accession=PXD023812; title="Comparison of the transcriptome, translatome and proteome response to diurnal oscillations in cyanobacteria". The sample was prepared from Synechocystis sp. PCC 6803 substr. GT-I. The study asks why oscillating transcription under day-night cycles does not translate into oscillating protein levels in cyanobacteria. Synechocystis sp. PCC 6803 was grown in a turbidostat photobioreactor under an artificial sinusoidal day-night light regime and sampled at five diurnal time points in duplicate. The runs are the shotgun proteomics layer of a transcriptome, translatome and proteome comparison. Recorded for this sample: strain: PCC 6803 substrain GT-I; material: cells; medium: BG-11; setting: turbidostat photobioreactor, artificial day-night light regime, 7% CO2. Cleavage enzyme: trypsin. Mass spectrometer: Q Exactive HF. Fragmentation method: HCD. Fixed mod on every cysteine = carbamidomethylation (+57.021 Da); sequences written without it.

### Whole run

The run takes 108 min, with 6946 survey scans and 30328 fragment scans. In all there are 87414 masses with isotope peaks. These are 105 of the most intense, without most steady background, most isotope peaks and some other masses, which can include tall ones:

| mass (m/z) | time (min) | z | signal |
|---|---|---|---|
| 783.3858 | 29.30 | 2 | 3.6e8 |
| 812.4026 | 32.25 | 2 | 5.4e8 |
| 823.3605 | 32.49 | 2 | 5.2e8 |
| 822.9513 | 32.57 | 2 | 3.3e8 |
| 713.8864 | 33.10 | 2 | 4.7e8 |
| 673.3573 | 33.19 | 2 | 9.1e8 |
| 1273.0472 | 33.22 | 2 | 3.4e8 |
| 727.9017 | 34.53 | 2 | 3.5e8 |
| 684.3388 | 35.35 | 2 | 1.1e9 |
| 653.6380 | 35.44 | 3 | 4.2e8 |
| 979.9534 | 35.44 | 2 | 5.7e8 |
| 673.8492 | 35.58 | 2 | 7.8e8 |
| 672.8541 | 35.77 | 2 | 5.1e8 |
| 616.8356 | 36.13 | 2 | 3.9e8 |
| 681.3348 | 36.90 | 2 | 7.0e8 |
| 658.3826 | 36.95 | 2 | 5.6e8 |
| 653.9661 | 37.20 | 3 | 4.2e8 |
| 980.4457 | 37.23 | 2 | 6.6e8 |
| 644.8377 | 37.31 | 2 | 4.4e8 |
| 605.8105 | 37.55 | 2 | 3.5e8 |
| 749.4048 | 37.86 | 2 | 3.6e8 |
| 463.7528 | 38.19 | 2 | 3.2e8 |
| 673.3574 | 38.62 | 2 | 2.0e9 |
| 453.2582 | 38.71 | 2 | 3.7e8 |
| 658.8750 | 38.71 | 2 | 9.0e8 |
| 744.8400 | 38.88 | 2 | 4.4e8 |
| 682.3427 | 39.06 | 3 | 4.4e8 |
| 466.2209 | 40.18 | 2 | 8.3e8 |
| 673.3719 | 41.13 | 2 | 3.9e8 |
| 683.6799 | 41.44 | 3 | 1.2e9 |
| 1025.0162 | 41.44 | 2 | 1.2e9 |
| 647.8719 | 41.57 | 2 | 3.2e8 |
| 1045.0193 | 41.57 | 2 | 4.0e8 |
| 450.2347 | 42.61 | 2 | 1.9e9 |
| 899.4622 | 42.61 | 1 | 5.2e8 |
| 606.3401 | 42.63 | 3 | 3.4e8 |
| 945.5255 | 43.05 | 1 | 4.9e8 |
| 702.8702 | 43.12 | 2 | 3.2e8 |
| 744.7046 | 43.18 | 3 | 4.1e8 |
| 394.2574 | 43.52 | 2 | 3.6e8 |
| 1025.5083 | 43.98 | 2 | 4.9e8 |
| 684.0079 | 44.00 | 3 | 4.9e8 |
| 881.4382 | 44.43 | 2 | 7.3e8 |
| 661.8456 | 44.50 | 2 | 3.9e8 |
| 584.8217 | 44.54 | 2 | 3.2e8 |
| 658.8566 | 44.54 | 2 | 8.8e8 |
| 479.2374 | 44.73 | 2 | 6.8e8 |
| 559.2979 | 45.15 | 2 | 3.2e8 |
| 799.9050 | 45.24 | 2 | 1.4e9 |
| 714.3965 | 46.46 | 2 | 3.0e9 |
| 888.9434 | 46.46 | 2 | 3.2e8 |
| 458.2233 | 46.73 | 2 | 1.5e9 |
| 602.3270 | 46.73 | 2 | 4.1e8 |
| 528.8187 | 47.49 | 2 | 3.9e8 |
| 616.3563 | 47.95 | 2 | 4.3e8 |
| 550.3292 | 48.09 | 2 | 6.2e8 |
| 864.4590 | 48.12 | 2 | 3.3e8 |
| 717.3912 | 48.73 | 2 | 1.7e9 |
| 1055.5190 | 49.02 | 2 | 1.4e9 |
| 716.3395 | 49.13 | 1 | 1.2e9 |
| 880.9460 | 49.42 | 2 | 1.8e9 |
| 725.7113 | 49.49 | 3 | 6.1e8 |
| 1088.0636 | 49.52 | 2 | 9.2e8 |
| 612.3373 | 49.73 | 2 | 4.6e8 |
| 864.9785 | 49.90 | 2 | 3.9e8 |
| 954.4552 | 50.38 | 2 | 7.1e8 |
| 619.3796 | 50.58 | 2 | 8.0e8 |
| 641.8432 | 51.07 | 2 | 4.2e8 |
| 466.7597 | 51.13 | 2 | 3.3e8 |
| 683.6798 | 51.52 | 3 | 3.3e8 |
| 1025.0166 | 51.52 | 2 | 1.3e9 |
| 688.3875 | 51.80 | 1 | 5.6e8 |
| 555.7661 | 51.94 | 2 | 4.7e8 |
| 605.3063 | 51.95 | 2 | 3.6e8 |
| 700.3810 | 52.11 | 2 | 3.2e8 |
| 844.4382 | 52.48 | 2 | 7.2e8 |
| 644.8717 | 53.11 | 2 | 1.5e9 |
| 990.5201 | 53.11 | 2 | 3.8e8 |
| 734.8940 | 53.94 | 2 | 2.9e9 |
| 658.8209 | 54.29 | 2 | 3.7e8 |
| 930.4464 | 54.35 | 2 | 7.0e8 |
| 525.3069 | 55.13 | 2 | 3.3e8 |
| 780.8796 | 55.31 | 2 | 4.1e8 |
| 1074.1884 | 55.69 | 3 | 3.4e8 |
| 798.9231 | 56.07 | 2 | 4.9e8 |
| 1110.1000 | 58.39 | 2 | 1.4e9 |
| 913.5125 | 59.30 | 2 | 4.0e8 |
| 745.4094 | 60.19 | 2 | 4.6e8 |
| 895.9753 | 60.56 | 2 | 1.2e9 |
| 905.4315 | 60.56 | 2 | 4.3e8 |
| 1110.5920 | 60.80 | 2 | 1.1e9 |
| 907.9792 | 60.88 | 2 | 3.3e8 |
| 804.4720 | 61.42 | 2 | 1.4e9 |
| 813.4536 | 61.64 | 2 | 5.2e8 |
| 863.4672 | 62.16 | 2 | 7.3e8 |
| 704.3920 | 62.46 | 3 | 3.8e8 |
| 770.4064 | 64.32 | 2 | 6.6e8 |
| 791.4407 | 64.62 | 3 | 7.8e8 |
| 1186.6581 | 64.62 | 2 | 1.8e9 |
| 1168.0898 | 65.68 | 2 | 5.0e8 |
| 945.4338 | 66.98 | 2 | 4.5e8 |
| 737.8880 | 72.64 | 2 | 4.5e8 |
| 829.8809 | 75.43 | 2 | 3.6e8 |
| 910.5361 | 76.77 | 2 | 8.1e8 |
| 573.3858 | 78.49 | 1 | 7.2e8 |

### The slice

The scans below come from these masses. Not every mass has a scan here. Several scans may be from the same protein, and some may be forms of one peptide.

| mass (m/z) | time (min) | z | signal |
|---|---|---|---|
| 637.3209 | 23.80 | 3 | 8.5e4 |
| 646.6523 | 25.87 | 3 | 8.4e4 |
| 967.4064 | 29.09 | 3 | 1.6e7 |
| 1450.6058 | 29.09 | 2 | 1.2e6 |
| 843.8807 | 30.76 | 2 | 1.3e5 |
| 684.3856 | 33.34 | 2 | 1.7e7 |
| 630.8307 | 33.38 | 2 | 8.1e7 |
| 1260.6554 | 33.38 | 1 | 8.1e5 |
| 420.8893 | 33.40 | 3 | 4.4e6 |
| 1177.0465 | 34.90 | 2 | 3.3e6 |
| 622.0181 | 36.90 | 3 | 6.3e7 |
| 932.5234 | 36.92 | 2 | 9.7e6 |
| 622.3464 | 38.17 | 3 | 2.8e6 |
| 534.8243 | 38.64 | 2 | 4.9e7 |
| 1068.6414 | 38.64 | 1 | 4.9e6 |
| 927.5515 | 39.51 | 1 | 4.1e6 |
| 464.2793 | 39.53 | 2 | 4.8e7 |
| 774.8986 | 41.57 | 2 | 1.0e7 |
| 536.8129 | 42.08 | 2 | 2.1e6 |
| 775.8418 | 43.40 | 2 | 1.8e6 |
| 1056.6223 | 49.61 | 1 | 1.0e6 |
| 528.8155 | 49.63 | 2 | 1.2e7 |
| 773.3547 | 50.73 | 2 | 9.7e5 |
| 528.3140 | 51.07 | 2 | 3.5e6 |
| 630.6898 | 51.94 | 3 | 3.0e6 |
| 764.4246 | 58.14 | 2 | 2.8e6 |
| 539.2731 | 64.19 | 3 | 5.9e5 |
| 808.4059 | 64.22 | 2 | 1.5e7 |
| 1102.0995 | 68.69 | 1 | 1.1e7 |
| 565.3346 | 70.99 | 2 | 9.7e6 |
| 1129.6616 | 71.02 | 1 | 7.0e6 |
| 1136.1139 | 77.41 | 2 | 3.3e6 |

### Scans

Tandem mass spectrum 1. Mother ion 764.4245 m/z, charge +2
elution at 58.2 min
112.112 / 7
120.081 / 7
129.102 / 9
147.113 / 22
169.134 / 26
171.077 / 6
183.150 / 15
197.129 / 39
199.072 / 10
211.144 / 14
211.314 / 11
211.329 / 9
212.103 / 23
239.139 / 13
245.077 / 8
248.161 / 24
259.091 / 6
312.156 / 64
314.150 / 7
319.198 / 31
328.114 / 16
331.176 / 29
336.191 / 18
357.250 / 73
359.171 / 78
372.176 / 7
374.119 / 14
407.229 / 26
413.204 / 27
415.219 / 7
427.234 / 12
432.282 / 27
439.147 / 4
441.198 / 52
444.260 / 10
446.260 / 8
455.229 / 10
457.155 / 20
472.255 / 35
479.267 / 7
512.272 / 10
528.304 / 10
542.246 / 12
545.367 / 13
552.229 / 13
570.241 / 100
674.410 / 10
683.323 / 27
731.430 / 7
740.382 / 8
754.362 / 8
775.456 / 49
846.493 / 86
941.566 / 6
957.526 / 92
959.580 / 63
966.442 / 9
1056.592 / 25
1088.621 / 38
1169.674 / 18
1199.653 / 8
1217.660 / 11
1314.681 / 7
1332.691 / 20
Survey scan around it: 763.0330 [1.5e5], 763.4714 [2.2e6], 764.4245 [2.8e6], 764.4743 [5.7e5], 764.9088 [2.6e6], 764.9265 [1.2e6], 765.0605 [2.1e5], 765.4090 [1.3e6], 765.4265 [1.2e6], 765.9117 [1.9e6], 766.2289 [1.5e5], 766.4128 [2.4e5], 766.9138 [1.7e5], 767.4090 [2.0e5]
Best match: unidentified

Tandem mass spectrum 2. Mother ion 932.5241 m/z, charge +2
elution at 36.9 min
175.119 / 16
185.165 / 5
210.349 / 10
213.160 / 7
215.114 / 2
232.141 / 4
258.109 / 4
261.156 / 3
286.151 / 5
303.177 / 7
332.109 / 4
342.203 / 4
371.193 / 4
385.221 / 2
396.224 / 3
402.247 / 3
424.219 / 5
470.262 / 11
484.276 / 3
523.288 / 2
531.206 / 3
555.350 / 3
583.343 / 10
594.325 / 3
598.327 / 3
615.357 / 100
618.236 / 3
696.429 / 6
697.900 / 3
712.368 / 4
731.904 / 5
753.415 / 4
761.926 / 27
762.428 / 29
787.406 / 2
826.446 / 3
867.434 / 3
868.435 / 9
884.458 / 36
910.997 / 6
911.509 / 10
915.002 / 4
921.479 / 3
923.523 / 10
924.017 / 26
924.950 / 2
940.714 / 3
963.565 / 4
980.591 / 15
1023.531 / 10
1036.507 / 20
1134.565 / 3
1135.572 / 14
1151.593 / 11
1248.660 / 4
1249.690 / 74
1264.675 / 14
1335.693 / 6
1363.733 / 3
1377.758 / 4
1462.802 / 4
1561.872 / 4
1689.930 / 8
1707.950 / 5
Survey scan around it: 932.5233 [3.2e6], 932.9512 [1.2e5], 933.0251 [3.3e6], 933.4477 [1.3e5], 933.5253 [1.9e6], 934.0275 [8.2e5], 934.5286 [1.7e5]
Best match: VLEQIIQRPGDNVVAGR
Estimated probability: 99%
Other contenders: -
Identified fragments: 615.357 (y6) | 1249.690 (b11) | 884.458 (y9) | 762.428 (y14²⁺ isotope) | 761.926 (y14²⁺) | 924.017 (p-NH3²⁺) | 175.119 (y1) | 980.591 (b8) | 1264.675 (y12-NH3) | 1151.593 (y11-NH3) | 470.262 (b4) | 923.523 (p-H2O²⁺) | 583.343 (b5) | 1023.531 (y10-NH3) | 1689.930 (b16) | 213.160 (b2) | 303.177 (y3) | 696.429 (b6) | 185.165 (a2) | 731.904 (b13²⁺) | 286.151 (y3-NH3) | 963.565 (b8-NH3) | 1377.758 (y13-NH3) | 1561.872 (b14) | 753.415 (y14-NH3²⁺) | 258.109 (internal EQ) | 371.193 (internal LEQ) | 232.141 (y2) | 712.368 (y7-H2O) | 342.203 (b3) | 1462.802 (b13) | 697.900 (y13²⁺) | 867.434 (y9-NH3) | 826.446 (y15²⁺) | 555.350 (a5) | 402.247 (y4) | 484.276 (internal LEQI) | 598.327 (y6-NH3) | 1363.733 (b12) | 215.114 (y2-NH3) | 787.406 (y8) | 385.221 (y4-NH3)

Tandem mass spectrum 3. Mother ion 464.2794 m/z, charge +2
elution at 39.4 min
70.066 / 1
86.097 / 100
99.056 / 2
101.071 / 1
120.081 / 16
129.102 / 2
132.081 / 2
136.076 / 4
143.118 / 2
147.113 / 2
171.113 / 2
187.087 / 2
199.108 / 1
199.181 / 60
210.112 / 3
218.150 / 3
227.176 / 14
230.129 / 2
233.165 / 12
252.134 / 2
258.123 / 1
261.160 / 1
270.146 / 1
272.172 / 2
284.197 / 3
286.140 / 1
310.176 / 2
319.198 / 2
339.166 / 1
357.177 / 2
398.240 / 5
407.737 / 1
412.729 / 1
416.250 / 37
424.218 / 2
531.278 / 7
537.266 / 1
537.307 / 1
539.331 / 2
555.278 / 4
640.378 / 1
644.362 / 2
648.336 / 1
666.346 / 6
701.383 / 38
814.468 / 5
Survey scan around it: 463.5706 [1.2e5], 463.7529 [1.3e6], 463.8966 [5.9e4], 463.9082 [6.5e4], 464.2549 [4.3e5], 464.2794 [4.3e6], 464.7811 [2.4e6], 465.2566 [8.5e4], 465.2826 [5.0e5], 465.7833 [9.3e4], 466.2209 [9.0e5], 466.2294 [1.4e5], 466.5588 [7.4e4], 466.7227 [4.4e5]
Best match: LLGIDPTAK
Estimated probability: 99%
Other contenders: -
Identified fragments: 86.097 (Imm-L/I) | 199.181 (a2) | 701.383 (y7) | 416.250 (y4) | 227.176 (b2) | 531.278 (y5) | 814.468 (y8) | 398.240 (y4-H2O) | 284.197 (b3) | 218.150 (y2) | 171.113 (internal LG) | 129.102 (y1-H2O) | 252.134 (internal PTA-H2O) | 147.113 (y1) | 143.118 (internal LG-CO) | 644.362 (y6) | 319.198 (y3) | 286.140 (internal GID) | 407.737 (y8²⁺) | 270.146 (internal PTA) | 70.066 (Imm-P) | 199.108 (internal PT)

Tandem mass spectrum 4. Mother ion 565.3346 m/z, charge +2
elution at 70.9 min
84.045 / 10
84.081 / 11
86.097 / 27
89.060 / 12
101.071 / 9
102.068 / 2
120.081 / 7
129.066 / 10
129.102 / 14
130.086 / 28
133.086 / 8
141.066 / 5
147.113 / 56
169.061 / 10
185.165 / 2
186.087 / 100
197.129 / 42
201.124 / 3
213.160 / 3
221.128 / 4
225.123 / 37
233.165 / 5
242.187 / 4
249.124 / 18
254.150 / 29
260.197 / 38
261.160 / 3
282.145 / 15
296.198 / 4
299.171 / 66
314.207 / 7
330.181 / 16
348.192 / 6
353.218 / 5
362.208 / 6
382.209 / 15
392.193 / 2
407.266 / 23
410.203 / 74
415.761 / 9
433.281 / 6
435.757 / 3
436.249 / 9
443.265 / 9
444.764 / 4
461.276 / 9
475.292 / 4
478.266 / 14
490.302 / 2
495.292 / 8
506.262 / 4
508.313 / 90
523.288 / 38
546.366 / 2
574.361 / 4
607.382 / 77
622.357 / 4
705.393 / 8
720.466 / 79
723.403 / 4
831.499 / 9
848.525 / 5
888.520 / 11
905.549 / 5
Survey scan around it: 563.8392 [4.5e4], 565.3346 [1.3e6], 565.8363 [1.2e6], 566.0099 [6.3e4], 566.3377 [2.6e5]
Best match: (pyro)-QLGQLVTFIK
Estimated probability: 99%
Other contenders: -
Identified fragments: 186.087 (internal GQ) | 508.313 (y4) | 720.466 (y6) | 607.382 (y5) | 410.203 (b4) | 299.171 (internal LGQ) | 147.113 (y1) | 197.129 (a2) | 260.197 (y2) | 523.288 (b5) | 225.123 (b2) | 254.150 (a3) | 130.086 (y1-NH3) | 86.097 (Imm-L/I) | 407.266 (y3) | 249.124 (internal TF) | 330.181 (internal VTF-H2O) | 282.145 (b3) | 382.209 (a4) | 129.102 (y1-H2O) | 84.081 (Imm-K-NH3) | 888.520 (y8-NH3) | 84.045 (a1) | 101.071 (Imm-Q) | 461.276 (internal LVTF) | 831.499 (y7-NH3) | 415.761 (y7-H2O²⁺) | 495.292 (a5) | 705.393 (b7-H2O) | 314.207 (internal LVT) | 120.081 (Imm-F) | 348.192 (internal VTF) | 362.208 (internal TFI) | 905.549 (y8) | 233.165 (internal FI-CO) | 848.525 (y7) | 622.357 (b6) | 296.198 (internal LVT-H2O) | 444.764 (y8-NH3²⁺) | 506.262 (b5-NH3) | 221.128 (internal TF-CO) | 723.403 (b7) | 242.187 (y2-H2O) | 261.160 (internal FI) | 213.160 (internal LV) | 201.124 (internal VT) | 490.302 (y4-H2O) | 392.193 (b4-H2O) | 185.165 (internal LV-CO)

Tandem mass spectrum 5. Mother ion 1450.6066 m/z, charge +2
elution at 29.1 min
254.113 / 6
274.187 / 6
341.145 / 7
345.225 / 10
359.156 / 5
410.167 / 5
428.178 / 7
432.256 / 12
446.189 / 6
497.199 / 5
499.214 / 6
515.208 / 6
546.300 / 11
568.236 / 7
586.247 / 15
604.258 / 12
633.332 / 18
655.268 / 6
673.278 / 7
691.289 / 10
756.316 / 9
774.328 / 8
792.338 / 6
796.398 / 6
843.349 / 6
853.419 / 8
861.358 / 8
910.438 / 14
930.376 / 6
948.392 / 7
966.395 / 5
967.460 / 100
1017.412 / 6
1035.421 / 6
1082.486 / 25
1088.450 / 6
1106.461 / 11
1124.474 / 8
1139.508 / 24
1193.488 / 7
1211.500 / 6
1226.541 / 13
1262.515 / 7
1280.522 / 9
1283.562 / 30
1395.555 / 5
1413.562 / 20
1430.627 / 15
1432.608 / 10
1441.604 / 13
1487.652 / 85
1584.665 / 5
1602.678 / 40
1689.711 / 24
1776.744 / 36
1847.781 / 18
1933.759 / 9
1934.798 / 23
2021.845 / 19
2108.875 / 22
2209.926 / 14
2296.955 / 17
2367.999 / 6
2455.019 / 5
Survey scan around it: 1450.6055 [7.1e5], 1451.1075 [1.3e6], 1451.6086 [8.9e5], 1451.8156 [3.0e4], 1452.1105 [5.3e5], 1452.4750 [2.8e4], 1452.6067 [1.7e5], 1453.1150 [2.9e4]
Best match: SPSSSSASTSSSASSN(deam)GFGSGN(deam)GGGYSNSAVR
Estimated probability: 99%
Other contenders: -
Identified fragments: 967.460 (y10) | 1487.652 (y16) | 1602.678 (y17) | 1776.744 (y19) | 1283.562 (y14) | 1082.486 (y11) | 1689.711 (y18) | 1139.508 (y12) | 1934.798 (y21) | 2108.875 (y23) | 1413.562 (b16) | 2021.845 (y22) | 1847.781 (y20) | 633.332 (y6) | 2296.955 (y25) | 1430.627 (y15) | 586.247 (b7-H2O) | 2209.926 (y24) | 910.438 (y9) | 1441.604 (p-H2O²⁺) | 1226.541 (y13) | 604.258 (b7) | 432.256 (y4) | 546.300 (y5) | 1106.461 (b13-H2O) | 691.289 (b8) | 345.225 (y3) | 1933.759 (b22) | 1280.522 (b15-H2O) | 774.328 (b9-H2O) | 853.419 (y8) | 861.358 (b10-H2O) | 1124.474 (b13) | 428.178 (b5-H2O) | 948.392 (b11-H2O) | 341.145 (b4-H2O) | 673.278 (b8-H2O) | 1193.488 (b14-H2O) | 254.113 (b3-H2O) | 274.187 (y2) | 1035.421 (b12-H2O) | 792.338 (b9) | 2367.999 (y26) | 1211.500 (b14) | 446.189 (b5) | 796.398 (y7) | 515.208 (b6-H2O) | 359.156 (b4) | 1584.665 (y17-H2O) | 966.395 (b11) | 2455.019 (y27) | 1395.555 (b16-H2O)

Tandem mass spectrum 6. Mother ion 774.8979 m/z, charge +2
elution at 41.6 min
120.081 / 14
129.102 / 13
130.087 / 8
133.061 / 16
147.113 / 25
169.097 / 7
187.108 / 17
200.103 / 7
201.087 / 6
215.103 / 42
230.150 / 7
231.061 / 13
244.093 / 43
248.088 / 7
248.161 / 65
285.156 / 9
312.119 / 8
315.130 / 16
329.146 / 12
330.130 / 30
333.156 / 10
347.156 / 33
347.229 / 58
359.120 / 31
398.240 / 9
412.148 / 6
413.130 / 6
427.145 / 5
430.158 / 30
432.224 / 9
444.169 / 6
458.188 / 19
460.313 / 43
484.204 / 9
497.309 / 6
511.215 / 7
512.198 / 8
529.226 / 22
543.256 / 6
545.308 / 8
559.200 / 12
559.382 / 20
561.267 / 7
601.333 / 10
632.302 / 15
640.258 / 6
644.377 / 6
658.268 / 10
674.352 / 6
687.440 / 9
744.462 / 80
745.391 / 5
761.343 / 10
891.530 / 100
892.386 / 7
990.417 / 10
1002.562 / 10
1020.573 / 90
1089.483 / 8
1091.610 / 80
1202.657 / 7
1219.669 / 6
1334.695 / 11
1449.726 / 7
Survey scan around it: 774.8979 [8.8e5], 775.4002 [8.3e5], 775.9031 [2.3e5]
Best match: VDDQAEFGQVIVTK
Estimated probability: 99%
Other contenders: -
Identified fragments: 891.530 (y8) | 1020.573 (y9) | 744.462 (y7) | 1091.610 (y10) | 248.161 (y2) | 347.229 (y3) | 460.313 (y4) | 244.093 (internal DQ) | 215.103 (b2) | 359.120 (internal DDQ) | 330.130 (b3) | 430.158 (internal DDQA) | 147.113 (y1) | 529.226 (b5) | 559.382 (y5) | 458.188 (b4) | 187.108 (a2) | 315.130 (internal DQA) | 120.081 (Imm-F) | 231.061 (internal DD) | 129.102 (y1-H2O) | 329.146 (internal QAE) | 1334.695 (y12) | 1002.562 (y9-H2O) | 333.156 (internal FGQ) | 658.268 (b6) | 601.333 (y11-H2O²⁺) | 990.417 (b9) | 432.224 (internal FGQV) | 285.156 (internal GQV) | 398.240 (internal GQVI) | 687.440 (y6) | 312.119 (b3-H2O) | 1089.483 (b10) | 130.087 (y1-NH3) | 512.198 (b5-NH3) | 230.150 (y2-H2O) | 511.215 (b5-H2O) | 200.103 (internal QA) | 1449.726 (y13) | 201.087 (internal AE) | 1219.669 (y11) | 640.258 (b6-H2O) | 444.169 (internal DQAE)

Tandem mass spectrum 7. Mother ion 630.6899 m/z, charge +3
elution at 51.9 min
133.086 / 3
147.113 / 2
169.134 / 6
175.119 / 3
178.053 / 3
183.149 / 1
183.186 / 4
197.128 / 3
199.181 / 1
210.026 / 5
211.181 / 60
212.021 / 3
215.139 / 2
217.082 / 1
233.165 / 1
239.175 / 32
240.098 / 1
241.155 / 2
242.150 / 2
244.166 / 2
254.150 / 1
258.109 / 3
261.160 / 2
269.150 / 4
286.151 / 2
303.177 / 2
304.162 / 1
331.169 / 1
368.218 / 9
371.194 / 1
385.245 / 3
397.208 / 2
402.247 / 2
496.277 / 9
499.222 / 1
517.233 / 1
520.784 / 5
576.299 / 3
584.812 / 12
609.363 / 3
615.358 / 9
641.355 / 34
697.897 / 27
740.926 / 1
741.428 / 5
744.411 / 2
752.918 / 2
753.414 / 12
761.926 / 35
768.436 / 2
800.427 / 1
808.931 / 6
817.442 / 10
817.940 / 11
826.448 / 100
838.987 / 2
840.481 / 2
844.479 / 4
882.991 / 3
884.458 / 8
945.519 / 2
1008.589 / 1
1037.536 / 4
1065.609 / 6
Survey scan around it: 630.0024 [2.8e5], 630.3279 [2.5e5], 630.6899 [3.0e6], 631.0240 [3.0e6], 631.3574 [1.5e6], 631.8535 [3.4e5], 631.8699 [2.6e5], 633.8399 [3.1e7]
Relative to scan 2, the neutral mass is about 26.01 Da heavier. The peaks in common include that scan's y1, y3, y4, y6, y9, y13²⁺, y14²⁺ and y15²⁺. Shifted by that mass: scan 2's b2 to 239.175, b3 to 368.218, b4 to 496.277, b5 to 609.363.
Best match: (+26)-VLEQIIQRPGDNVVAGR
Estimated probability: 80%
Other contenders: -
Identified fragments: 826.448 (y15²⁺) | 211.181 (a2) | 761.926 (y14²⁺) | 641.355 (y12²⁺) | 239.175 (b2) | 697.897 (y13²⁺) | 753.414 (y14-NH3²⁺) | 584.812 (y11²⁺) | 817.940 (y15-NH3²⁺) | 817.442 (y15-H2O²⁺) | 496.277 (b4) | 368.218 (b3) | 615.358 (y6) | 884.458 (y9) | 520.784 (y10²⁺) | 175.119 (y1) | 882.991 (y16²⁺) | 609.363 (b5) | 576.299 (y11-NH3²⁺) | 258.109 (internal EQ) | 752.918 (y14-H2O²⁺) | 402.247 (y4) | 242.150 (internal QI) | 286.151 (y3-NH3) | 303.177 (y3) | 240.098 (internal EQ-H2O) | 371.194 (internal LEQ)

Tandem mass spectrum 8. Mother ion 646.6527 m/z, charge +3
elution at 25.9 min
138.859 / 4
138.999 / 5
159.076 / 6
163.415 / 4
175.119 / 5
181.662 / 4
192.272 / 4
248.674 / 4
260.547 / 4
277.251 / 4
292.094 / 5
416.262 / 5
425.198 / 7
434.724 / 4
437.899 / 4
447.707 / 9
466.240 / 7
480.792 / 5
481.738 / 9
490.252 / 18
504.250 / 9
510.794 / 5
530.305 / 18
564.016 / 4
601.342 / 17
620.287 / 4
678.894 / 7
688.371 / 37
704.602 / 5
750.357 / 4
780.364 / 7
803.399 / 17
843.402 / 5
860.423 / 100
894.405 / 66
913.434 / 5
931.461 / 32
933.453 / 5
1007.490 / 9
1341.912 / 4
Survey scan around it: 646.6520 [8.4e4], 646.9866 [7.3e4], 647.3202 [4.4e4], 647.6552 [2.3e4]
Best match: SAVAHQT(fo)GNLAGDSANQLR
Estimated probability: 85%
Other contenders: -
Identified fragments: 860.423 (y8) | 894.405 (b9) | 688.371 (y6) | 931.461 (y9) | 530.305 (y4) | 601.342 (y5) | 803.399 (y7) | 504.250 (b10²⁺) | 447.707 (b9²⁺) | 1007.490 (b10) | 780.364 (b8) | 466.240 (b5) | 159.076 (b2) | 416.262 (y3) | 843.402 (y8-NH3) | 175.119 (y1)

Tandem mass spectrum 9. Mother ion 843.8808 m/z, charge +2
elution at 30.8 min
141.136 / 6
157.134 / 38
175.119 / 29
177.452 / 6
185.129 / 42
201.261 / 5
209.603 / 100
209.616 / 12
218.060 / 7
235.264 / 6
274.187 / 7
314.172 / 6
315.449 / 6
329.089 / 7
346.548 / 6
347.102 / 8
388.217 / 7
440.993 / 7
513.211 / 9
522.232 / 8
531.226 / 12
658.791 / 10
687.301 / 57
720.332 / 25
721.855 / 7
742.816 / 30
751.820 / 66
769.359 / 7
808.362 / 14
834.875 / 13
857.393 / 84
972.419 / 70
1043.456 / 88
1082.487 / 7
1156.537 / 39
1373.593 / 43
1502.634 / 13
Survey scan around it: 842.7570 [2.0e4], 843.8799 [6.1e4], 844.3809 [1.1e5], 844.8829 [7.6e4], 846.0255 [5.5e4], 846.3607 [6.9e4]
Best match: ALEGCLADHN(-nh3)GEYVR
Estimated probability: 70%
Other contenders: -
Identified fragments: 1043.456 (y9) | 857.393 (y7) | 972.419 (y8) | 751.820 (y13²⁺) | 687.301 (y12²⁺) | 1373.593 (y12) | 185.129 (b2) | 1156.537 (y10) | 157.134 (a2) | 742.816 (y13-H2O²⁺) | 175.119 (y1) | 720.332 (y6) | 808.362 (y14²⁺) | 834.875 (p-H2O²⁺) | 1502.634 (y13) | 531.226 (b5) | 658.791 (y11²⁺) | 513.211 (b5-H2O) | 347.102 (internal EGC) | 522.232 (y9²⁺) | 274.187 (y2) | 218.060 (internal GC) | 314.172 (b3)

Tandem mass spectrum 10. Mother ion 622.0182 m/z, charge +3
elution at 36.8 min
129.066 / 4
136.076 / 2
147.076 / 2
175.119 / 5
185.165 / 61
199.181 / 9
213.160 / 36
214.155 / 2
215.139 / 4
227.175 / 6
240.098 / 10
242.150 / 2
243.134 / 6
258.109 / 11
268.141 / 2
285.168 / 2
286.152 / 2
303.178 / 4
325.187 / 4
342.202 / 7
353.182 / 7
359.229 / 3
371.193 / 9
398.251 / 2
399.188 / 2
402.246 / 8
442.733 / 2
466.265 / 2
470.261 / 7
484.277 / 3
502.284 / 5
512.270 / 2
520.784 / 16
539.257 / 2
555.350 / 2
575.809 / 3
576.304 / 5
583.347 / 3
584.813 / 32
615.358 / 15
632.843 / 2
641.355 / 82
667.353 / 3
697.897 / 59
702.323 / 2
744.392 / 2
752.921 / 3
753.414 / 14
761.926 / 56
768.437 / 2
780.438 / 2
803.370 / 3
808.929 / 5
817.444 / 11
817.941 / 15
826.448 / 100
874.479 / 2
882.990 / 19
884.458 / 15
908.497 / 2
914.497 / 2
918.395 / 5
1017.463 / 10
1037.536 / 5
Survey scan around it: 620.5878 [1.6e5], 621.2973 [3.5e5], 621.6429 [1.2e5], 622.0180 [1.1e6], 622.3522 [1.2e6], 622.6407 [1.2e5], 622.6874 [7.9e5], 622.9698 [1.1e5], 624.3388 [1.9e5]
The same neutral mass as scan 2, at another charge and at about the same time. Shared peaks include scan 2's y1, y3, y4, y6, y9, y13²⁺, y14²⁺ and y15²⁺.
Best match: VLEQIIQRPGDNVVAGR
Estimated probability: 99%
Other contenders: -
Identified fragments: 826.448 (y15²⁺) | 641.355 (y12²⁺) | 185.165 (a2) | 697.897 (y13²⁺) | 761.926 (y14²⁺) | 213.160 (b2) | 584.813 (y11²⁺) | 882.990 (y16²⁺) | 520.784 (y10²⁺) | 884.458 (y9) | 615.358 (y6) | 817.941 (y15-NH3²⁺) | 753.414 (y14-NH3²⁺) | 258.109 (internal EQ) | 817.444 (y15-H2O²⁺) | 240.098 (internal EQ-H2O) | 199.181 (internal II-CO) | 371.193 (internal LEQ) | 402.246 (y4) | 470.261 (b4) | 342.202 (b3) | 353.182 (internal LEQ-H2O) | 227.175 (internal II) | 243.134 (internal LE) | 576.304 (y11-NH3²⁺) | 175.119 (y1) | 215.139 (internal LE-CO) | 129.066 (internal AG) | 303.178 (y3) | 752.921 (y14-H2O²⁺) | 484.277 (internal LEQI) | 575.809 (y11-H2O²⁺) | 583.347 (b5) | 242.150 (internal QI) | 632.843 (y12-NH3²⁺) | 398.251 (internal IQR) | 512.270 (y10-NH3²⁺) | 286.152 (y3-NH3) | 555.350 (a5) | 214.155 (internal QI-CO) | 874.479 (y16-NH3²⁺) | 442.733 (y9²⁺) | 285.168 (y3-H2O)

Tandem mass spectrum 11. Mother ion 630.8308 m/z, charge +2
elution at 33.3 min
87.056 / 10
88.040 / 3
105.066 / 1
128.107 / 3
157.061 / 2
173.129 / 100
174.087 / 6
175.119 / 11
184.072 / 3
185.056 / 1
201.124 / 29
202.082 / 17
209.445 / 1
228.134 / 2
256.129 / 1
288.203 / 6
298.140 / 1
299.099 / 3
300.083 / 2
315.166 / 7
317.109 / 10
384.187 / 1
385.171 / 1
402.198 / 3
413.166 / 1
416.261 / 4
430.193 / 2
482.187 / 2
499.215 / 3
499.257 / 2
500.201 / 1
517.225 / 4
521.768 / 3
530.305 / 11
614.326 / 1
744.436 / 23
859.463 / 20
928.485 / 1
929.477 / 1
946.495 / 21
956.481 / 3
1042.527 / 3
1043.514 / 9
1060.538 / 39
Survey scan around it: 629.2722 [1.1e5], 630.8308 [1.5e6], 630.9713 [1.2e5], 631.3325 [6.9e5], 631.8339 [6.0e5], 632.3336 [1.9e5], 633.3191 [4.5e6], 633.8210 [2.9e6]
Best match: SINSDITNQIR
Estimated probability: 99%
Other contenders: -
Identified fragments: 173.129 (a2) | 1060.538 (y9) | 201.124 (b2) | 744.436 (y6) | 946.495 (y8) | 859.463 (y7) | 202.082 (internal NS) | 175.119 (y1) | 530.305 (y4) | 87.056 (Imm-N) | 317.109 (internal NSD) | 1043.514 (y9-NH3) | 315.166 (b3) | 174.087 (internal NS-CO) | 288.203 (y2) | 416.261 (y3) | 517.225 (b5) | 521.768 (y9-H2O²⁺) | 299.099 (internal NSD-H2O) | 1042.527 (y9-H2O) | 184.072 (internal NS-H2O) | 88.040 (Imm-D) | 402.198 (b4) | 499.215 (b5-H2O) | 430.193 (internal INSD) | 228.134 (internal IN) | 928.485 (y8-H2O) | 384.187 (b4-H2O) | 385.171 (b4-NH3) | 614.326 (y5-NH3) | 929.477 (y8-NH3) | 298.140 (b3-NH3) | 500.201 (b5-NH3)

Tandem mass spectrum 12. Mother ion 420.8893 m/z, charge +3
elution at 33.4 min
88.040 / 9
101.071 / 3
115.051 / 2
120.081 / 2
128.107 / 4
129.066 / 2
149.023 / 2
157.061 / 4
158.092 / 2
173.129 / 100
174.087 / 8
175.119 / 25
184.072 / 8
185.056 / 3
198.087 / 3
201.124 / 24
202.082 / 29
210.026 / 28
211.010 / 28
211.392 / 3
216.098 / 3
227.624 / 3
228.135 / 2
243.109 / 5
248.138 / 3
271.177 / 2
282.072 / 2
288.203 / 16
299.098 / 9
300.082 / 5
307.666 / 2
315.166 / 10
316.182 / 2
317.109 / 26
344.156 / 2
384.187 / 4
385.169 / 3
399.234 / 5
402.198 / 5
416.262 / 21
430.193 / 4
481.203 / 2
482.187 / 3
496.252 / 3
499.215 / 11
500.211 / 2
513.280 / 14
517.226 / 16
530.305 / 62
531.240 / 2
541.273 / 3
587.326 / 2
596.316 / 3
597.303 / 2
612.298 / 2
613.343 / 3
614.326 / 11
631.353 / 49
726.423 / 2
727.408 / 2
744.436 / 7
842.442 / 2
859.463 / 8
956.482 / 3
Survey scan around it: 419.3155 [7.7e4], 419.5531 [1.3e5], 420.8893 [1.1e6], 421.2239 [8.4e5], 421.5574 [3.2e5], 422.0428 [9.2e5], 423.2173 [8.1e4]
Same neutral mass as scan 11, in a different charge state and at about the same time. Shared peaks include scan 11's b4, b5, y1, y2, y3, y4, y6 and y7.
Best match: SINSDITNQIR
Estimated probability: 99%
Other contenders: -
Identified fragments: 173.129 (a2) | 530.305 (y4) | 631.353 (y5) | 202.082 (internal NS) | 317.109 (internal NSD) | 175.119 (y1) | 201.124 (b2) | 416.262 (y3) | 517.226 (b5) | 288.203 (y2) | 513.280 (y4-NH3) | 499.215 (b5-H2O) | 614.326 (y5-NH3) | 315.166 (b3) | 299.098 (internal NSD-H2O) | 88.040 (Imm-D) | 174.087 (internal NS-CO) | 859.463 (y7) | 184.072 (internal NS-H2O) | 744.436 (y6) | 402.198 (b4) | 399.234 (y3-NH3) | 243.109 (internal NQ) | 430.193 (internal INSD) | 384.187 (b4-H2O) | 101.071 (Imm-Q) | 613.343 (y5-H2O) | 198.087 (internal TN-H2O) | 385.169 (b4-NH3) | 216.098 (internal TN) | 158.092 (y1-NH3) | 307.666 (y5-NH3²⁺) | 271.177 (y2-NH3) | 727.408 (y6-NH3) | 612.298 (b6-H2O) | 316.182 (y5²⁺) | 344.156 (internal TNQ) | 726.423 (y6-H2O) | 228.135 (internal IN) | 842.442 (y7-NH3)

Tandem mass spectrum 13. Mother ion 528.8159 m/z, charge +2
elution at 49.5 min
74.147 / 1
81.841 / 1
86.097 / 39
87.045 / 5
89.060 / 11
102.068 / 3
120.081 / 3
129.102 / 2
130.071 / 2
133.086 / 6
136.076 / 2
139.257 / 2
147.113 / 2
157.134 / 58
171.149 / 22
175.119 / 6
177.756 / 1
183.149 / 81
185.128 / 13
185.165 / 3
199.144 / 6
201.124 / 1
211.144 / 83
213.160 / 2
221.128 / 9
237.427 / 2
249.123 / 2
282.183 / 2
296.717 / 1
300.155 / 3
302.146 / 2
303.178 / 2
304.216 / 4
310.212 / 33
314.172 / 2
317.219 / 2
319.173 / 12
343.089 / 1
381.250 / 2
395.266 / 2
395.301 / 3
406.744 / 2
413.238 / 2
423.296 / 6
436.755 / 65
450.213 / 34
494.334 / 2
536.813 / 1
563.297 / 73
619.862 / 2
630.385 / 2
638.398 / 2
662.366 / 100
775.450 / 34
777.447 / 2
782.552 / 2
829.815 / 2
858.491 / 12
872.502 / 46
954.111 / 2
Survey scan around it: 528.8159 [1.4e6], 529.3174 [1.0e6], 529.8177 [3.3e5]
Best match: AIPLVLMSGR
Estimated probability: 99%
Other contenders: -
Identified fragments: 662.366 (y6) | 211.144 (internal IP) | 183.149 (internal IP-CO) | 563.297 (y5) | 436.755 (y8²⁺) | 157.134 (a2) | 872.502 (y8) | 86.097 (Imm-L/I) | 450.213 (y4) | 775.450 (y7) | 310.212 (internal PLV) | 185.128 (b2) | 319.173 (y3) | 423.296 (internal IPLV) | 175.119 (y1) | 185.165 (internal LV-CO) | 213.160 (internal LV) | 282.183 (b3) | 494.334 (b5) | 395.266 (b4) | 302.146 (y3-NH3)

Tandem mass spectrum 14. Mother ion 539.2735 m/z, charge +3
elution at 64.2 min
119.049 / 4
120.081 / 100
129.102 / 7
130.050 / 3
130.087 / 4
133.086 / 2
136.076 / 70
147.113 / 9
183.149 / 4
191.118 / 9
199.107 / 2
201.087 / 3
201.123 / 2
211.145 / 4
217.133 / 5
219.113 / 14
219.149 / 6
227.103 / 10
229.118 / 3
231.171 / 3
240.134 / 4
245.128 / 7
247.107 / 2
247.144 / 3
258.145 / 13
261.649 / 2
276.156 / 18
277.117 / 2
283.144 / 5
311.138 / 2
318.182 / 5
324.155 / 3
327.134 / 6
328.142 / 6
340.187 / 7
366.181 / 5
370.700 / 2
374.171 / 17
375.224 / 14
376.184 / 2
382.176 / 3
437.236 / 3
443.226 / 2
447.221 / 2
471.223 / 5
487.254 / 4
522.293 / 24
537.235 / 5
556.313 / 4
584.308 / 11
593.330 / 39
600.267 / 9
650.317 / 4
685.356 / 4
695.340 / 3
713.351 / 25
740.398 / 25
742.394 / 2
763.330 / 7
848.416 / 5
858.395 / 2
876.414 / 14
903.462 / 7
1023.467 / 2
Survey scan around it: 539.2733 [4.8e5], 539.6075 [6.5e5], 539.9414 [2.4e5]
Best match: IPEPFEYFAFVEK
Estimated probability: 99%
Other contenders: -
Identified fragments: 120.081 (Imm-F) | 136.076 (Imm-Y) | 593.330 (y5) | 740.398 (y6) | 713.351 (b6) | 522.293 (y4) | 276.156 (y2) | 374.171 (internal EPF) | 375.224 (y3) | 219.113 (internal FA) | 876.414 (b7) | 258.145 (y2-H2O) | 584.308 (b5) | 227.103 (internal PE) | 147.113 (y1) | 600.267 (internal PEPFE) | 191.118 (internal FA-CO) | 903.462 (y7) | 129.102 (y1-H2O) | 245.128 (internal PF) | 763.330 (internal PEPFEY) | 340.187 (b3) | 219.149 (internal FV-CO) | 318.182 (internal AFV) | 366.181 (internal FAF) | 537.235 (internal PFEY) | 848.416 (a7) | 283.144 (internal YF-CO) | 471.223 (internal PEPF) | 217.133 (internal PF-CO) | 556.313 (a5) | 183.149 (a2) | 211.145 (b2) | 130.087 (y1-NH3) | 685.356 (a6) | 229.118 (internal VE) | 324.155 (internal PEP) | 695.340 (b6-H2O) | 247.144 (internal FV) | 382.176 (internal YFA) | 437.236 (b4) | 376.184 (internal FVE) | 277.117 (internal FE) | 443.226 (y7-H2O²⁺) | 261.649 (y4²⁺) | 311.138 (internal YF) | 199.107 (internal PE-CO) | 370.700 (y6²⁺) | 447.221 (internal AFVE) | 858.395 (b7-H2O) | 201.123 (internal VE-CO)

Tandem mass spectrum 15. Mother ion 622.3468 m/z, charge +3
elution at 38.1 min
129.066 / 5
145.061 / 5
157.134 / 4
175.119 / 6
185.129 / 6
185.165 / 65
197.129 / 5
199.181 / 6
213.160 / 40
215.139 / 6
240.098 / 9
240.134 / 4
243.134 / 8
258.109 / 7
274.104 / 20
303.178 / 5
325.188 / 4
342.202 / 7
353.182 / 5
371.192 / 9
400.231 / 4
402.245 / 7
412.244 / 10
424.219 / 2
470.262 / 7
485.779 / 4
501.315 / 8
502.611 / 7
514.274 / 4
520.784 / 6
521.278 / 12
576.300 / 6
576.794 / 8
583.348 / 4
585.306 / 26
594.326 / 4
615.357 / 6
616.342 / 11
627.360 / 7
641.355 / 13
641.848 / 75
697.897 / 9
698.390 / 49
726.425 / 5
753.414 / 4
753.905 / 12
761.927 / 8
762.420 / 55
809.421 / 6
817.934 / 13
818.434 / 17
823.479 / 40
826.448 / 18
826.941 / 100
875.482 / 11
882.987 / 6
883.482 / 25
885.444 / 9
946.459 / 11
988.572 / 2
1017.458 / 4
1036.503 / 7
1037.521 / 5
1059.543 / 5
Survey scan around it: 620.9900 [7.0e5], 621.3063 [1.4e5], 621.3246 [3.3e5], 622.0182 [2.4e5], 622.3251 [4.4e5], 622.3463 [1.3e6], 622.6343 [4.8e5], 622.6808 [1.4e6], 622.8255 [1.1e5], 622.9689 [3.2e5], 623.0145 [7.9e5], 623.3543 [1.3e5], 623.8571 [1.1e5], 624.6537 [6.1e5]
Compared with scan 2, this peptide measures about 0.98 Da heavier. The peaks in common include that scan's b2, b3, b4, b5, y1, y3 and y4. Shifted by that mass, divided by the ion's charge: that scan's y6 to 616.342, y9 to 885.444, y13²⁺ to 698.390, y14²⁺ to 762.420, y15²⁺ to 826.941.
Best match: VLEQIIQRPGDN(deam)VVAGR
Estimated probability: 95%
Other contenders: -
Identified fragments: 826.941 (y15²⁺) | 641.848 (y12²⁺) | 185.165 (a2) | 762.420 (y14²⁺) | 698.390 (y13²⁺) | 213.160 (b2) | 585.306 (y11²⁺) | 883.482 (y16²⁺) | 818.434 (y15-NH3²⁺) | 817.934 (y15-H2O²⁺) | 521.278 (y10²⁺) | 753.905 (y14-NH3²⁺) | 616.342 (y6) | 371.192 (internal LEQ) | 885.444 (y9) | 240.098 (internal EQ-H2O) | 501.315 (y5) | 243.134 (internal LE) | 576.794 (y11-NH3²⁺) | 470.262 (b4) | 258.109 (internal EQ) | 342.202 (b3) | 402.245 (y4) | 175.119 (y1) | 215.139 (internal LE-CO) | 576.300 (y11-H2O²⁺) | 129.066 (internal AG) | 353.182 (internal LEQ-H2O) | 303.178 (y3) | 753.414 (y14-H2O²⁺) | 583.348 (b5)

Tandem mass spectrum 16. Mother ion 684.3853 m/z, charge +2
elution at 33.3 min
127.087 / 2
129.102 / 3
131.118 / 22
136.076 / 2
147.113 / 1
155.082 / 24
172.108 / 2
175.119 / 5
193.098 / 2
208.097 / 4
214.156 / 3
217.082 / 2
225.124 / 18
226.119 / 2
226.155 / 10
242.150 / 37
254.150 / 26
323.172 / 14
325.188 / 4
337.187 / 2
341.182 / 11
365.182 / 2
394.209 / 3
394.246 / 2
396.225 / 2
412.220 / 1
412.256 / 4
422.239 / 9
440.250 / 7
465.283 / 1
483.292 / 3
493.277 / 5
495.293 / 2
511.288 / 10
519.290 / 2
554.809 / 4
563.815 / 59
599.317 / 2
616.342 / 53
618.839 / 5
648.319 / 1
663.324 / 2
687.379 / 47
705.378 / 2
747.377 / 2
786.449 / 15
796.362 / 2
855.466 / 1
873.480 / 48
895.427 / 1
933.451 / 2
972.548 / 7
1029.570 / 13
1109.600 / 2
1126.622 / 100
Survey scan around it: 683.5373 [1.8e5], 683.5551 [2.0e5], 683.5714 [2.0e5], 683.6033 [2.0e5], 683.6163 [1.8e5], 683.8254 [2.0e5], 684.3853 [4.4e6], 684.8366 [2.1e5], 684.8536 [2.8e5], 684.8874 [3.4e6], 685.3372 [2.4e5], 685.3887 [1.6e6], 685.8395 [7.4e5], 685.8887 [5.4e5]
Best match: IQPGVSVAPGSSIR
Estimated probability: 99%
Other contenders: -
Identified fragments: 1126.622 (y12) | 563.815 (y12²⁺) | 616.342 (y6) | 873.480 (y9) | 687.379 (y7) | 242.150 (b2) | 254.150 (internal PGV) | 155.082 (internal PG) | 225.124 (b2-NH3) | 786.449 (y8) | 1029.570 (y11) | 341.182 (internal PGVS) | 511.288 (internal PGVSVA) | 972.548 (y10) | 440.250 (internal PGVSV) | 618.839 (y13-H2O²⁺) | 175.119 (y1) | 554.809 (y12-H2O²⁺) | 325.188 (internal VAPG) | 214.156 (a2) | 396.225 (b4) | 127.087 (internal PG-CO) | 1109.600 (y12-NH3) | 226.119 (internal QP) | 599.317 (y6-NH3) | 519.290 (y5) | 495.293 (b5) | 855.466 (y9-H2O)

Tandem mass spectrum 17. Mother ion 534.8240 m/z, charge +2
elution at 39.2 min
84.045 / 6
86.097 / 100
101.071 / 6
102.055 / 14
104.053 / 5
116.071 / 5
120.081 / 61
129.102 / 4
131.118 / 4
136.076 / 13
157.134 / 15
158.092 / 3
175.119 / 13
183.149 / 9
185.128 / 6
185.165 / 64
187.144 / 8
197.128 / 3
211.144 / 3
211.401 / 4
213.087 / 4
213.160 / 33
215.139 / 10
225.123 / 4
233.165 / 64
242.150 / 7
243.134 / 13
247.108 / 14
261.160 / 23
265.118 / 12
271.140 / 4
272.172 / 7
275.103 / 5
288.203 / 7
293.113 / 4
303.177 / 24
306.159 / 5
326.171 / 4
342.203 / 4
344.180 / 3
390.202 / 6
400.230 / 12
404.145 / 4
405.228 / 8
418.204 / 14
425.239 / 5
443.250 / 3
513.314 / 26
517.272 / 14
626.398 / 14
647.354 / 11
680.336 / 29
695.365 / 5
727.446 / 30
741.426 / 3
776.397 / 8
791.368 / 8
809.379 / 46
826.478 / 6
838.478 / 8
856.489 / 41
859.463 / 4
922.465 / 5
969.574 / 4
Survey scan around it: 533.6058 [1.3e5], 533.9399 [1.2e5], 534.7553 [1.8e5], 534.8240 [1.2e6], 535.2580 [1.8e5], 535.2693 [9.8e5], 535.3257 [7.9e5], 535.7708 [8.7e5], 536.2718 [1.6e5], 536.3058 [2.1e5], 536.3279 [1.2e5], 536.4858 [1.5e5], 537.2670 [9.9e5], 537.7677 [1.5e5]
Best match: VLETIIQRP
Estimated probability: 99%
Other contenders: -
Identified fragments: 86.097 (Imm-L/I) | 185.165 (a2) | 856.489 (y7) | 213.160 (b2) | 727.446 (y6) | 513.314 (y4) | 626.398 (y5) | 102.055 (Imm-E) | 400.230 (y3) | 838.478 (y7-H2O) | 272.172 (y2) | 84.045 (Imm-E-H2O) | 101.071 (Imm-Q) | 116.071 (y1) | 425.239 (b4-H2O) | 342.203 (b3) | 969.574 (y8) | 326.171 (internal LET-H2O) | 443.250 (b4) | 344.180 (internal LET)
Looks chimeric with: FLEYVDAGR, charge 2, m/z 535.27; its peaks: 175.119 (y1) | 261.160 (b2) | 303.177 (y3) | 390.202 (b3) | 418.204 (y4) | 517.272 (y5) | 680.336 (y6) | 809.379 (y7) | 922.465 (y8)

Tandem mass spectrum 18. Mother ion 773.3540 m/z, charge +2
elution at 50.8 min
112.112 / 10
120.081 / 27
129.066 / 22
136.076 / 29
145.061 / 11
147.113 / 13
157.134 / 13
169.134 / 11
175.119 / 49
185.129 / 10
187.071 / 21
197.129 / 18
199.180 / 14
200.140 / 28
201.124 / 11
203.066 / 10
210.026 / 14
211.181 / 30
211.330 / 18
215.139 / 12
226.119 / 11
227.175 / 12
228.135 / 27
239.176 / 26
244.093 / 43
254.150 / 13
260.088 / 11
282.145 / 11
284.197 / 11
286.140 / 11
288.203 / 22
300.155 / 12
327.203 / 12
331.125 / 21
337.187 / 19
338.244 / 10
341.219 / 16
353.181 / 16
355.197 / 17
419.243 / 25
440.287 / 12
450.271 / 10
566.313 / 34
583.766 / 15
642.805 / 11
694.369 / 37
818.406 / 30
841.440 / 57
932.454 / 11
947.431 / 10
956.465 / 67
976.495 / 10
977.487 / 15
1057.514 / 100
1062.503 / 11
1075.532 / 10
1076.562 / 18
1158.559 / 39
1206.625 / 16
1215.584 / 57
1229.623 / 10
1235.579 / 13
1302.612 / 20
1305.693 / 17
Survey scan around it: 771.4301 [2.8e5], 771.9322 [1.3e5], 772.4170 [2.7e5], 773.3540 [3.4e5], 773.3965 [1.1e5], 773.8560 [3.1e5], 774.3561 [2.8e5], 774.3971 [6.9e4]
Best match: AGDSGTTDFQFMLR
Estimated probability: 99%
Other contenders: -
Identified fragments: 1057.514 (y8) | 956.465 (y7) | 841.440 (y6) | 1215.584 (y10) | 175.119 (y1) | 244.093 (b3) | 1158.559 (y9) | 694.369 (y5) | 566.313 (y4) | 120.081 (Imm-F) | 419.243 (y3) | 288.203 (y2) | 129.066 (b2) | 331.125 (b4) | 1302.612 (y11) | 260.088 (internal GDS) | 642.805 (y11-H2O²⁺) | 145.061 (internal SG) | 203.066 (internal DS)

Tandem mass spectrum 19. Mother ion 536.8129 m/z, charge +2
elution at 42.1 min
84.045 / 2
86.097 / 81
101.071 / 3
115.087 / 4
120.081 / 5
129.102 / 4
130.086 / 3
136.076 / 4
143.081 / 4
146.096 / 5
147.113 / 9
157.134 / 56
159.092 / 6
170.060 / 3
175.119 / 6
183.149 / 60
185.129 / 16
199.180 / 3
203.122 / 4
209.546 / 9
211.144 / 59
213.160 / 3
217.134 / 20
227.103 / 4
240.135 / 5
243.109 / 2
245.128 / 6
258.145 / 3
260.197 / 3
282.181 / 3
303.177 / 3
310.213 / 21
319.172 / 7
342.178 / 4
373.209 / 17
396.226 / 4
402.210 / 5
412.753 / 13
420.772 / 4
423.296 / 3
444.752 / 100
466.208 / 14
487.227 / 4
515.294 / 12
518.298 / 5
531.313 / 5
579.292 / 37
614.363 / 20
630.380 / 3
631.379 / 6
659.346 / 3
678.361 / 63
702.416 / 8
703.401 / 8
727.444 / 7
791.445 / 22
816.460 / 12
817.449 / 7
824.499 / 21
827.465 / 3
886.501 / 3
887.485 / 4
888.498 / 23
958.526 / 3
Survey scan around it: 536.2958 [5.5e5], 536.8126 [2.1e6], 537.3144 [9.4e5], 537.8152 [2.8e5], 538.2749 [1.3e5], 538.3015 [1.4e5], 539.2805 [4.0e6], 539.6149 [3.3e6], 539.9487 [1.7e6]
Relative to scan 13, the neutral mass is about 15.99 Da heavier. Recurring here: scan 13's b2, b3, y1 and y3. Shifted by that mass: scan 13's y4 to 466.208, y5 to 579.292, y6 to 678.361, y7 to 791.445, y8 to 888.498.
Best match: AIPLVLM(ox)SGR
Estimated probability: 99%
Other contenders: -
Identified fragments: 444.752 (y8²⁺) | 86.097 (Imm-L/I) | 678.361 (y6) | 183.149 (internal IP-CO) | 211.144 (internal IP) | 157.134 (a2) | 579.292 (y5) | 888.498 (y8) | 791.445 (y7) | 824.499 (y8-CH4SO) | 310.213 (internal PLV) | 614.363 (y6-CH4SO) | 185.129 (b2) | 466.208 (y4) | 412.753 (y8-CH4SO²⁺) | 515.294 (y5-CH4SO) | 319.172 (y3) | 727.444 (y7-CH4SO) | 175.119 (y1) | 402.210 (y4-CH4SO) | 396.226 (y7²⁺) | 213.160 (internal LV) | 423.296 (internal IPLV) | 282.181 (b3)

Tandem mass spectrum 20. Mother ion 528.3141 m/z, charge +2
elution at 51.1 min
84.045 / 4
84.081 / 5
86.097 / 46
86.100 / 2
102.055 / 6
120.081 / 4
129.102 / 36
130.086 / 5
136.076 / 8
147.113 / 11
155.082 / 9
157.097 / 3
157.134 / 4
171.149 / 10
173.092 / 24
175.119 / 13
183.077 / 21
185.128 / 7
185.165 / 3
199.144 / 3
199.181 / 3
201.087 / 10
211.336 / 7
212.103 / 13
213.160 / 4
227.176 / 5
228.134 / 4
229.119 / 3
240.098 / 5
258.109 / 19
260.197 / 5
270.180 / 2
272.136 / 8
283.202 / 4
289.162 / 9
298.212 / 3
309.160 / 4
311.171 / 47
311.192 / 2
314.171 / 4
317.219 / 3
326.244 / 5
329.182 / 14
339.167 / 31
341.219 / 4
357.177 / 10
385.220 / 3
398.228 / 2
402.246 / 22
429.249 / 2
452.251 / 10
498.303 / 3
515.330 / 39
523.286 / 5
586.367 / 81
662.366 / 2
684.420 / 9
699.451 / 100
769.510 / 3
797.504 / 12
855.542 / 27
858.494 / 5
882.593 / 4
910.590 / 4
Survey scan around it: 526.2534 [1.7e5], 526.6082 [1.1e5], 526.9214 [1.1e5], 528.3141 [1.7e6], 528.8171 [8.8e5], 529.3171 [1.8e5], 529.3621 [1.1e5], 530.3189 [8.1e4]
Best match: EAGVLALLNR
Estimated probability: 99%
Other contenders: -
Identified fragments: 699.451 (y6) | 586.367 (y5) | 86.097 (Imm-L/I) | 515.330 (y4) | 129.102 (internal GV-CO) | 339.167 (b4-H2O) | 855.542 (y8) | 173.092 (a2) | 402.246 (y3) | 183.077 (b2-H2O) | 258.109 (b3) | 329.182 (a4) | 175.119 (y1) | 357.177 (b4) | 452.251 (b5-H2O) | 201.087 (b2) | 289.162 (y2) | 272.136 (y2-NH3) | 185.128 (internal LA) | 102.055 (a1) | 227.176 (internal LL) | 240.098 (b3-H2O) | 523.286 (b6-H2O) | 228.134 (internal LN) | 157.134 (internal LA-CO) | 341.219 (internal LLN) | 213.160 (internal VL) | 84.045 (Imm-E-H2O) | 298.212 (internal LAL) | 199.181 (internal LL-CO) | 185.165 (internal VL-CO) | 498.303 (y4-NH3) | 157.097 (internal GV) | 385.220 (y3-NH3) | 270.180 (internal GVL)

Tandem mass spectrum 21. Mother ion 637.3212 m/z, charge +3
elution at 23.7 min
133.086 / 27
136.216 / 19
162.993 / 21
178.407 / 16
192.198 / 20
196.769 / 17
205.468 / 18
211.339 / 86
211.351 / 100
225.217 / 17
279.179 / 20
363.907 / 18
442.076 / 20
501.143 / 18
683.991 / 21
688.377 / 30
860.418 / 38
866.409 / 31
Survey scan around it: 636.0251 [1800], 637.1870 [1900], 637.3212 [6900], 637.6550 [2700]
Relative to scan 8, the neutral mass is about 27.99 Da lighter. The peaks in common include scan 8's y6 and y8. Moved by the same mass: scan 8's b9 to 866.409.
Best match: SAVAHQTGNLAGDSANQLR
Estimated probability: 60%
Other contenders: -
Identified fragments: 860.418 (y8) | 866.409 (b9) | 688.377 (y6)

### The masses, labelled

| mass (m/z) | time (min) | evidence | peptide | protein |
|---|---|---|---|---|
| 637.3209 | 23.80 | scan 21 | SAVAHQTGNLAGDSANQLR (uncertain) | ccmM, if the peptide is right |
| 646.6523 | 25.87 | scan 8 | SAVAHQT(fo)GNLAGDSANQLR | ccmM |
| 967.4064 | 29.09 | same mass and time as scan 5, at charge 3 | SPSSSSASTSSSASSN(deam)GFGSGN(deam)GGGYSNSAVR | ccmM |
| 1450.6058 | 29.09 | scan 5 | SPSSSSASTSSSASSN(deam)GFGSGN(deam)GGGYSNSAVR | ccmM |
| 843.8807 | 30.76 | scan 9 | ALEGCLADHN(-nh3)GEYVR (uncertain) | ccmM, if the peptide is right |
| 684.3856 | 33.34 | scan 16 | IQPGVSVAPGSSIR | ccmM |
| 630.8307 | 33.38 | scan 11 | SINSDITNQIR | ccmM |
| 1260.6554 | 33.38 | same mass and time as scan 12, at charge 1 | SINSDITNQIR | ccmM |
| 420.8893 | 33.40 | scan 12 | SINSDITNQIR | ccmM |
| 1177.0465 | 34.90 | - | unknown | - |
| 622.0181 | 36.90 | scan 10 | VLEQIIQRPGDNVVAGR | ccmM |
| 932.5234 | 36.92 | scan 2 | VLEQIIQRPGDNVVAGR | ccmM |
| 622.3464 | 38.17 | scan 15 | VLEQIIQRPGDN(deam)VVAGR | ccmM |
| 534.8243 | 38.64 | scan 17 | VLETIIQRP | ccmM |
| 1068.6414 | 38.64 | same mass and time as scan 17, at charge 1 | VLETIIQRP | ccmM |
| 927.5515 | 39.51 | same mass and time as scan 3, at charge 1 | LLGIDPTAK | ccmM |
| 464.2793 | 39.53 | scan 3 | LLGIDPTAK | ccmM |
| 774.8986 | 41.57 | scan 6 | VDDQAEFGQVIVTK | Sll1892 protein (P74107) |
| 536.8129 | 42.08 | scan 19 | AIPLVLM(ox)SGR | CheY subfamily (P73243) |
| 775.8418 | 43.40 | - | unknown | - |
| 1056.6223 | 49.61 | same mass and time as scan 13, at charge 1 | AIPLVLMSGR | CheY subfamily (P73243) |
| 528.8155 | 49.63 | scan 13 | AIPLVLMSGR | CheY subfamily (P73243) |
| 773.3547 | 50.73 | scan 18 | AGDSGTTDFQFMLR | stpA |
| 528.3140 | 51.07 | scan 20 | EAGVLALLNR | stpA |
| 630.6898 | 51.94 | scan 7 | (+26)-VLEQIIQRPGDNVVAGR (uncertain) | ccmM, if the peptide is right |
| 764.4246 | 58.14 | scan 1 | unknown | - |
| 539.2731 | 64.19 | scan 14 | IPEPFEYFAFVEK | CheY subfamily (P73243) |
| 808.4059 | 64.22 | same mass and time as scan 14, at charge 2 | IPEPFEYFAFVEK | CheY subfamily (P73243) |
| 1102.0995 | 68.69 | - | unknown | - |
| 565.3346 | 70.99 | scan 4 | (pyro)-QLGQLVTFIK | CheY subfamily (P73243) |
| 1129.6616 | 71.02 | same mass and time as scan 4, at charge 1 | (pyro)-QLGQLVTFIK | CheY subfamily (P73243) |
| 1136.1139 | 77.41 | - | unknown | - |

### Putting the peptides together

- Scans 2, 3, 5, 8, 10, 11, 12, 15, 16 and 17: 7 peptides of Carboxysome assembly protein CcmM (ccmM, P72758). These scans cover residues 57-70, 242-252, 352-370, 554-602, 668-676 and 679-687 of its 687 residues. Scans 7, 9 and 21 may belong here too.
- Scans 4, 13, 14 and 19: 3 peptides of CheY subfamily (slr2024, P73243). These scans cover residues 77-86, 94-106 and 167-176 of its 180 residues.
- Scans 18 and 20: 2 peptides of Glucosylglycerol-phosphate phosphatase (stpA, Q55034). These scans cover residues 237-250 and 255-264 of its 422 residues.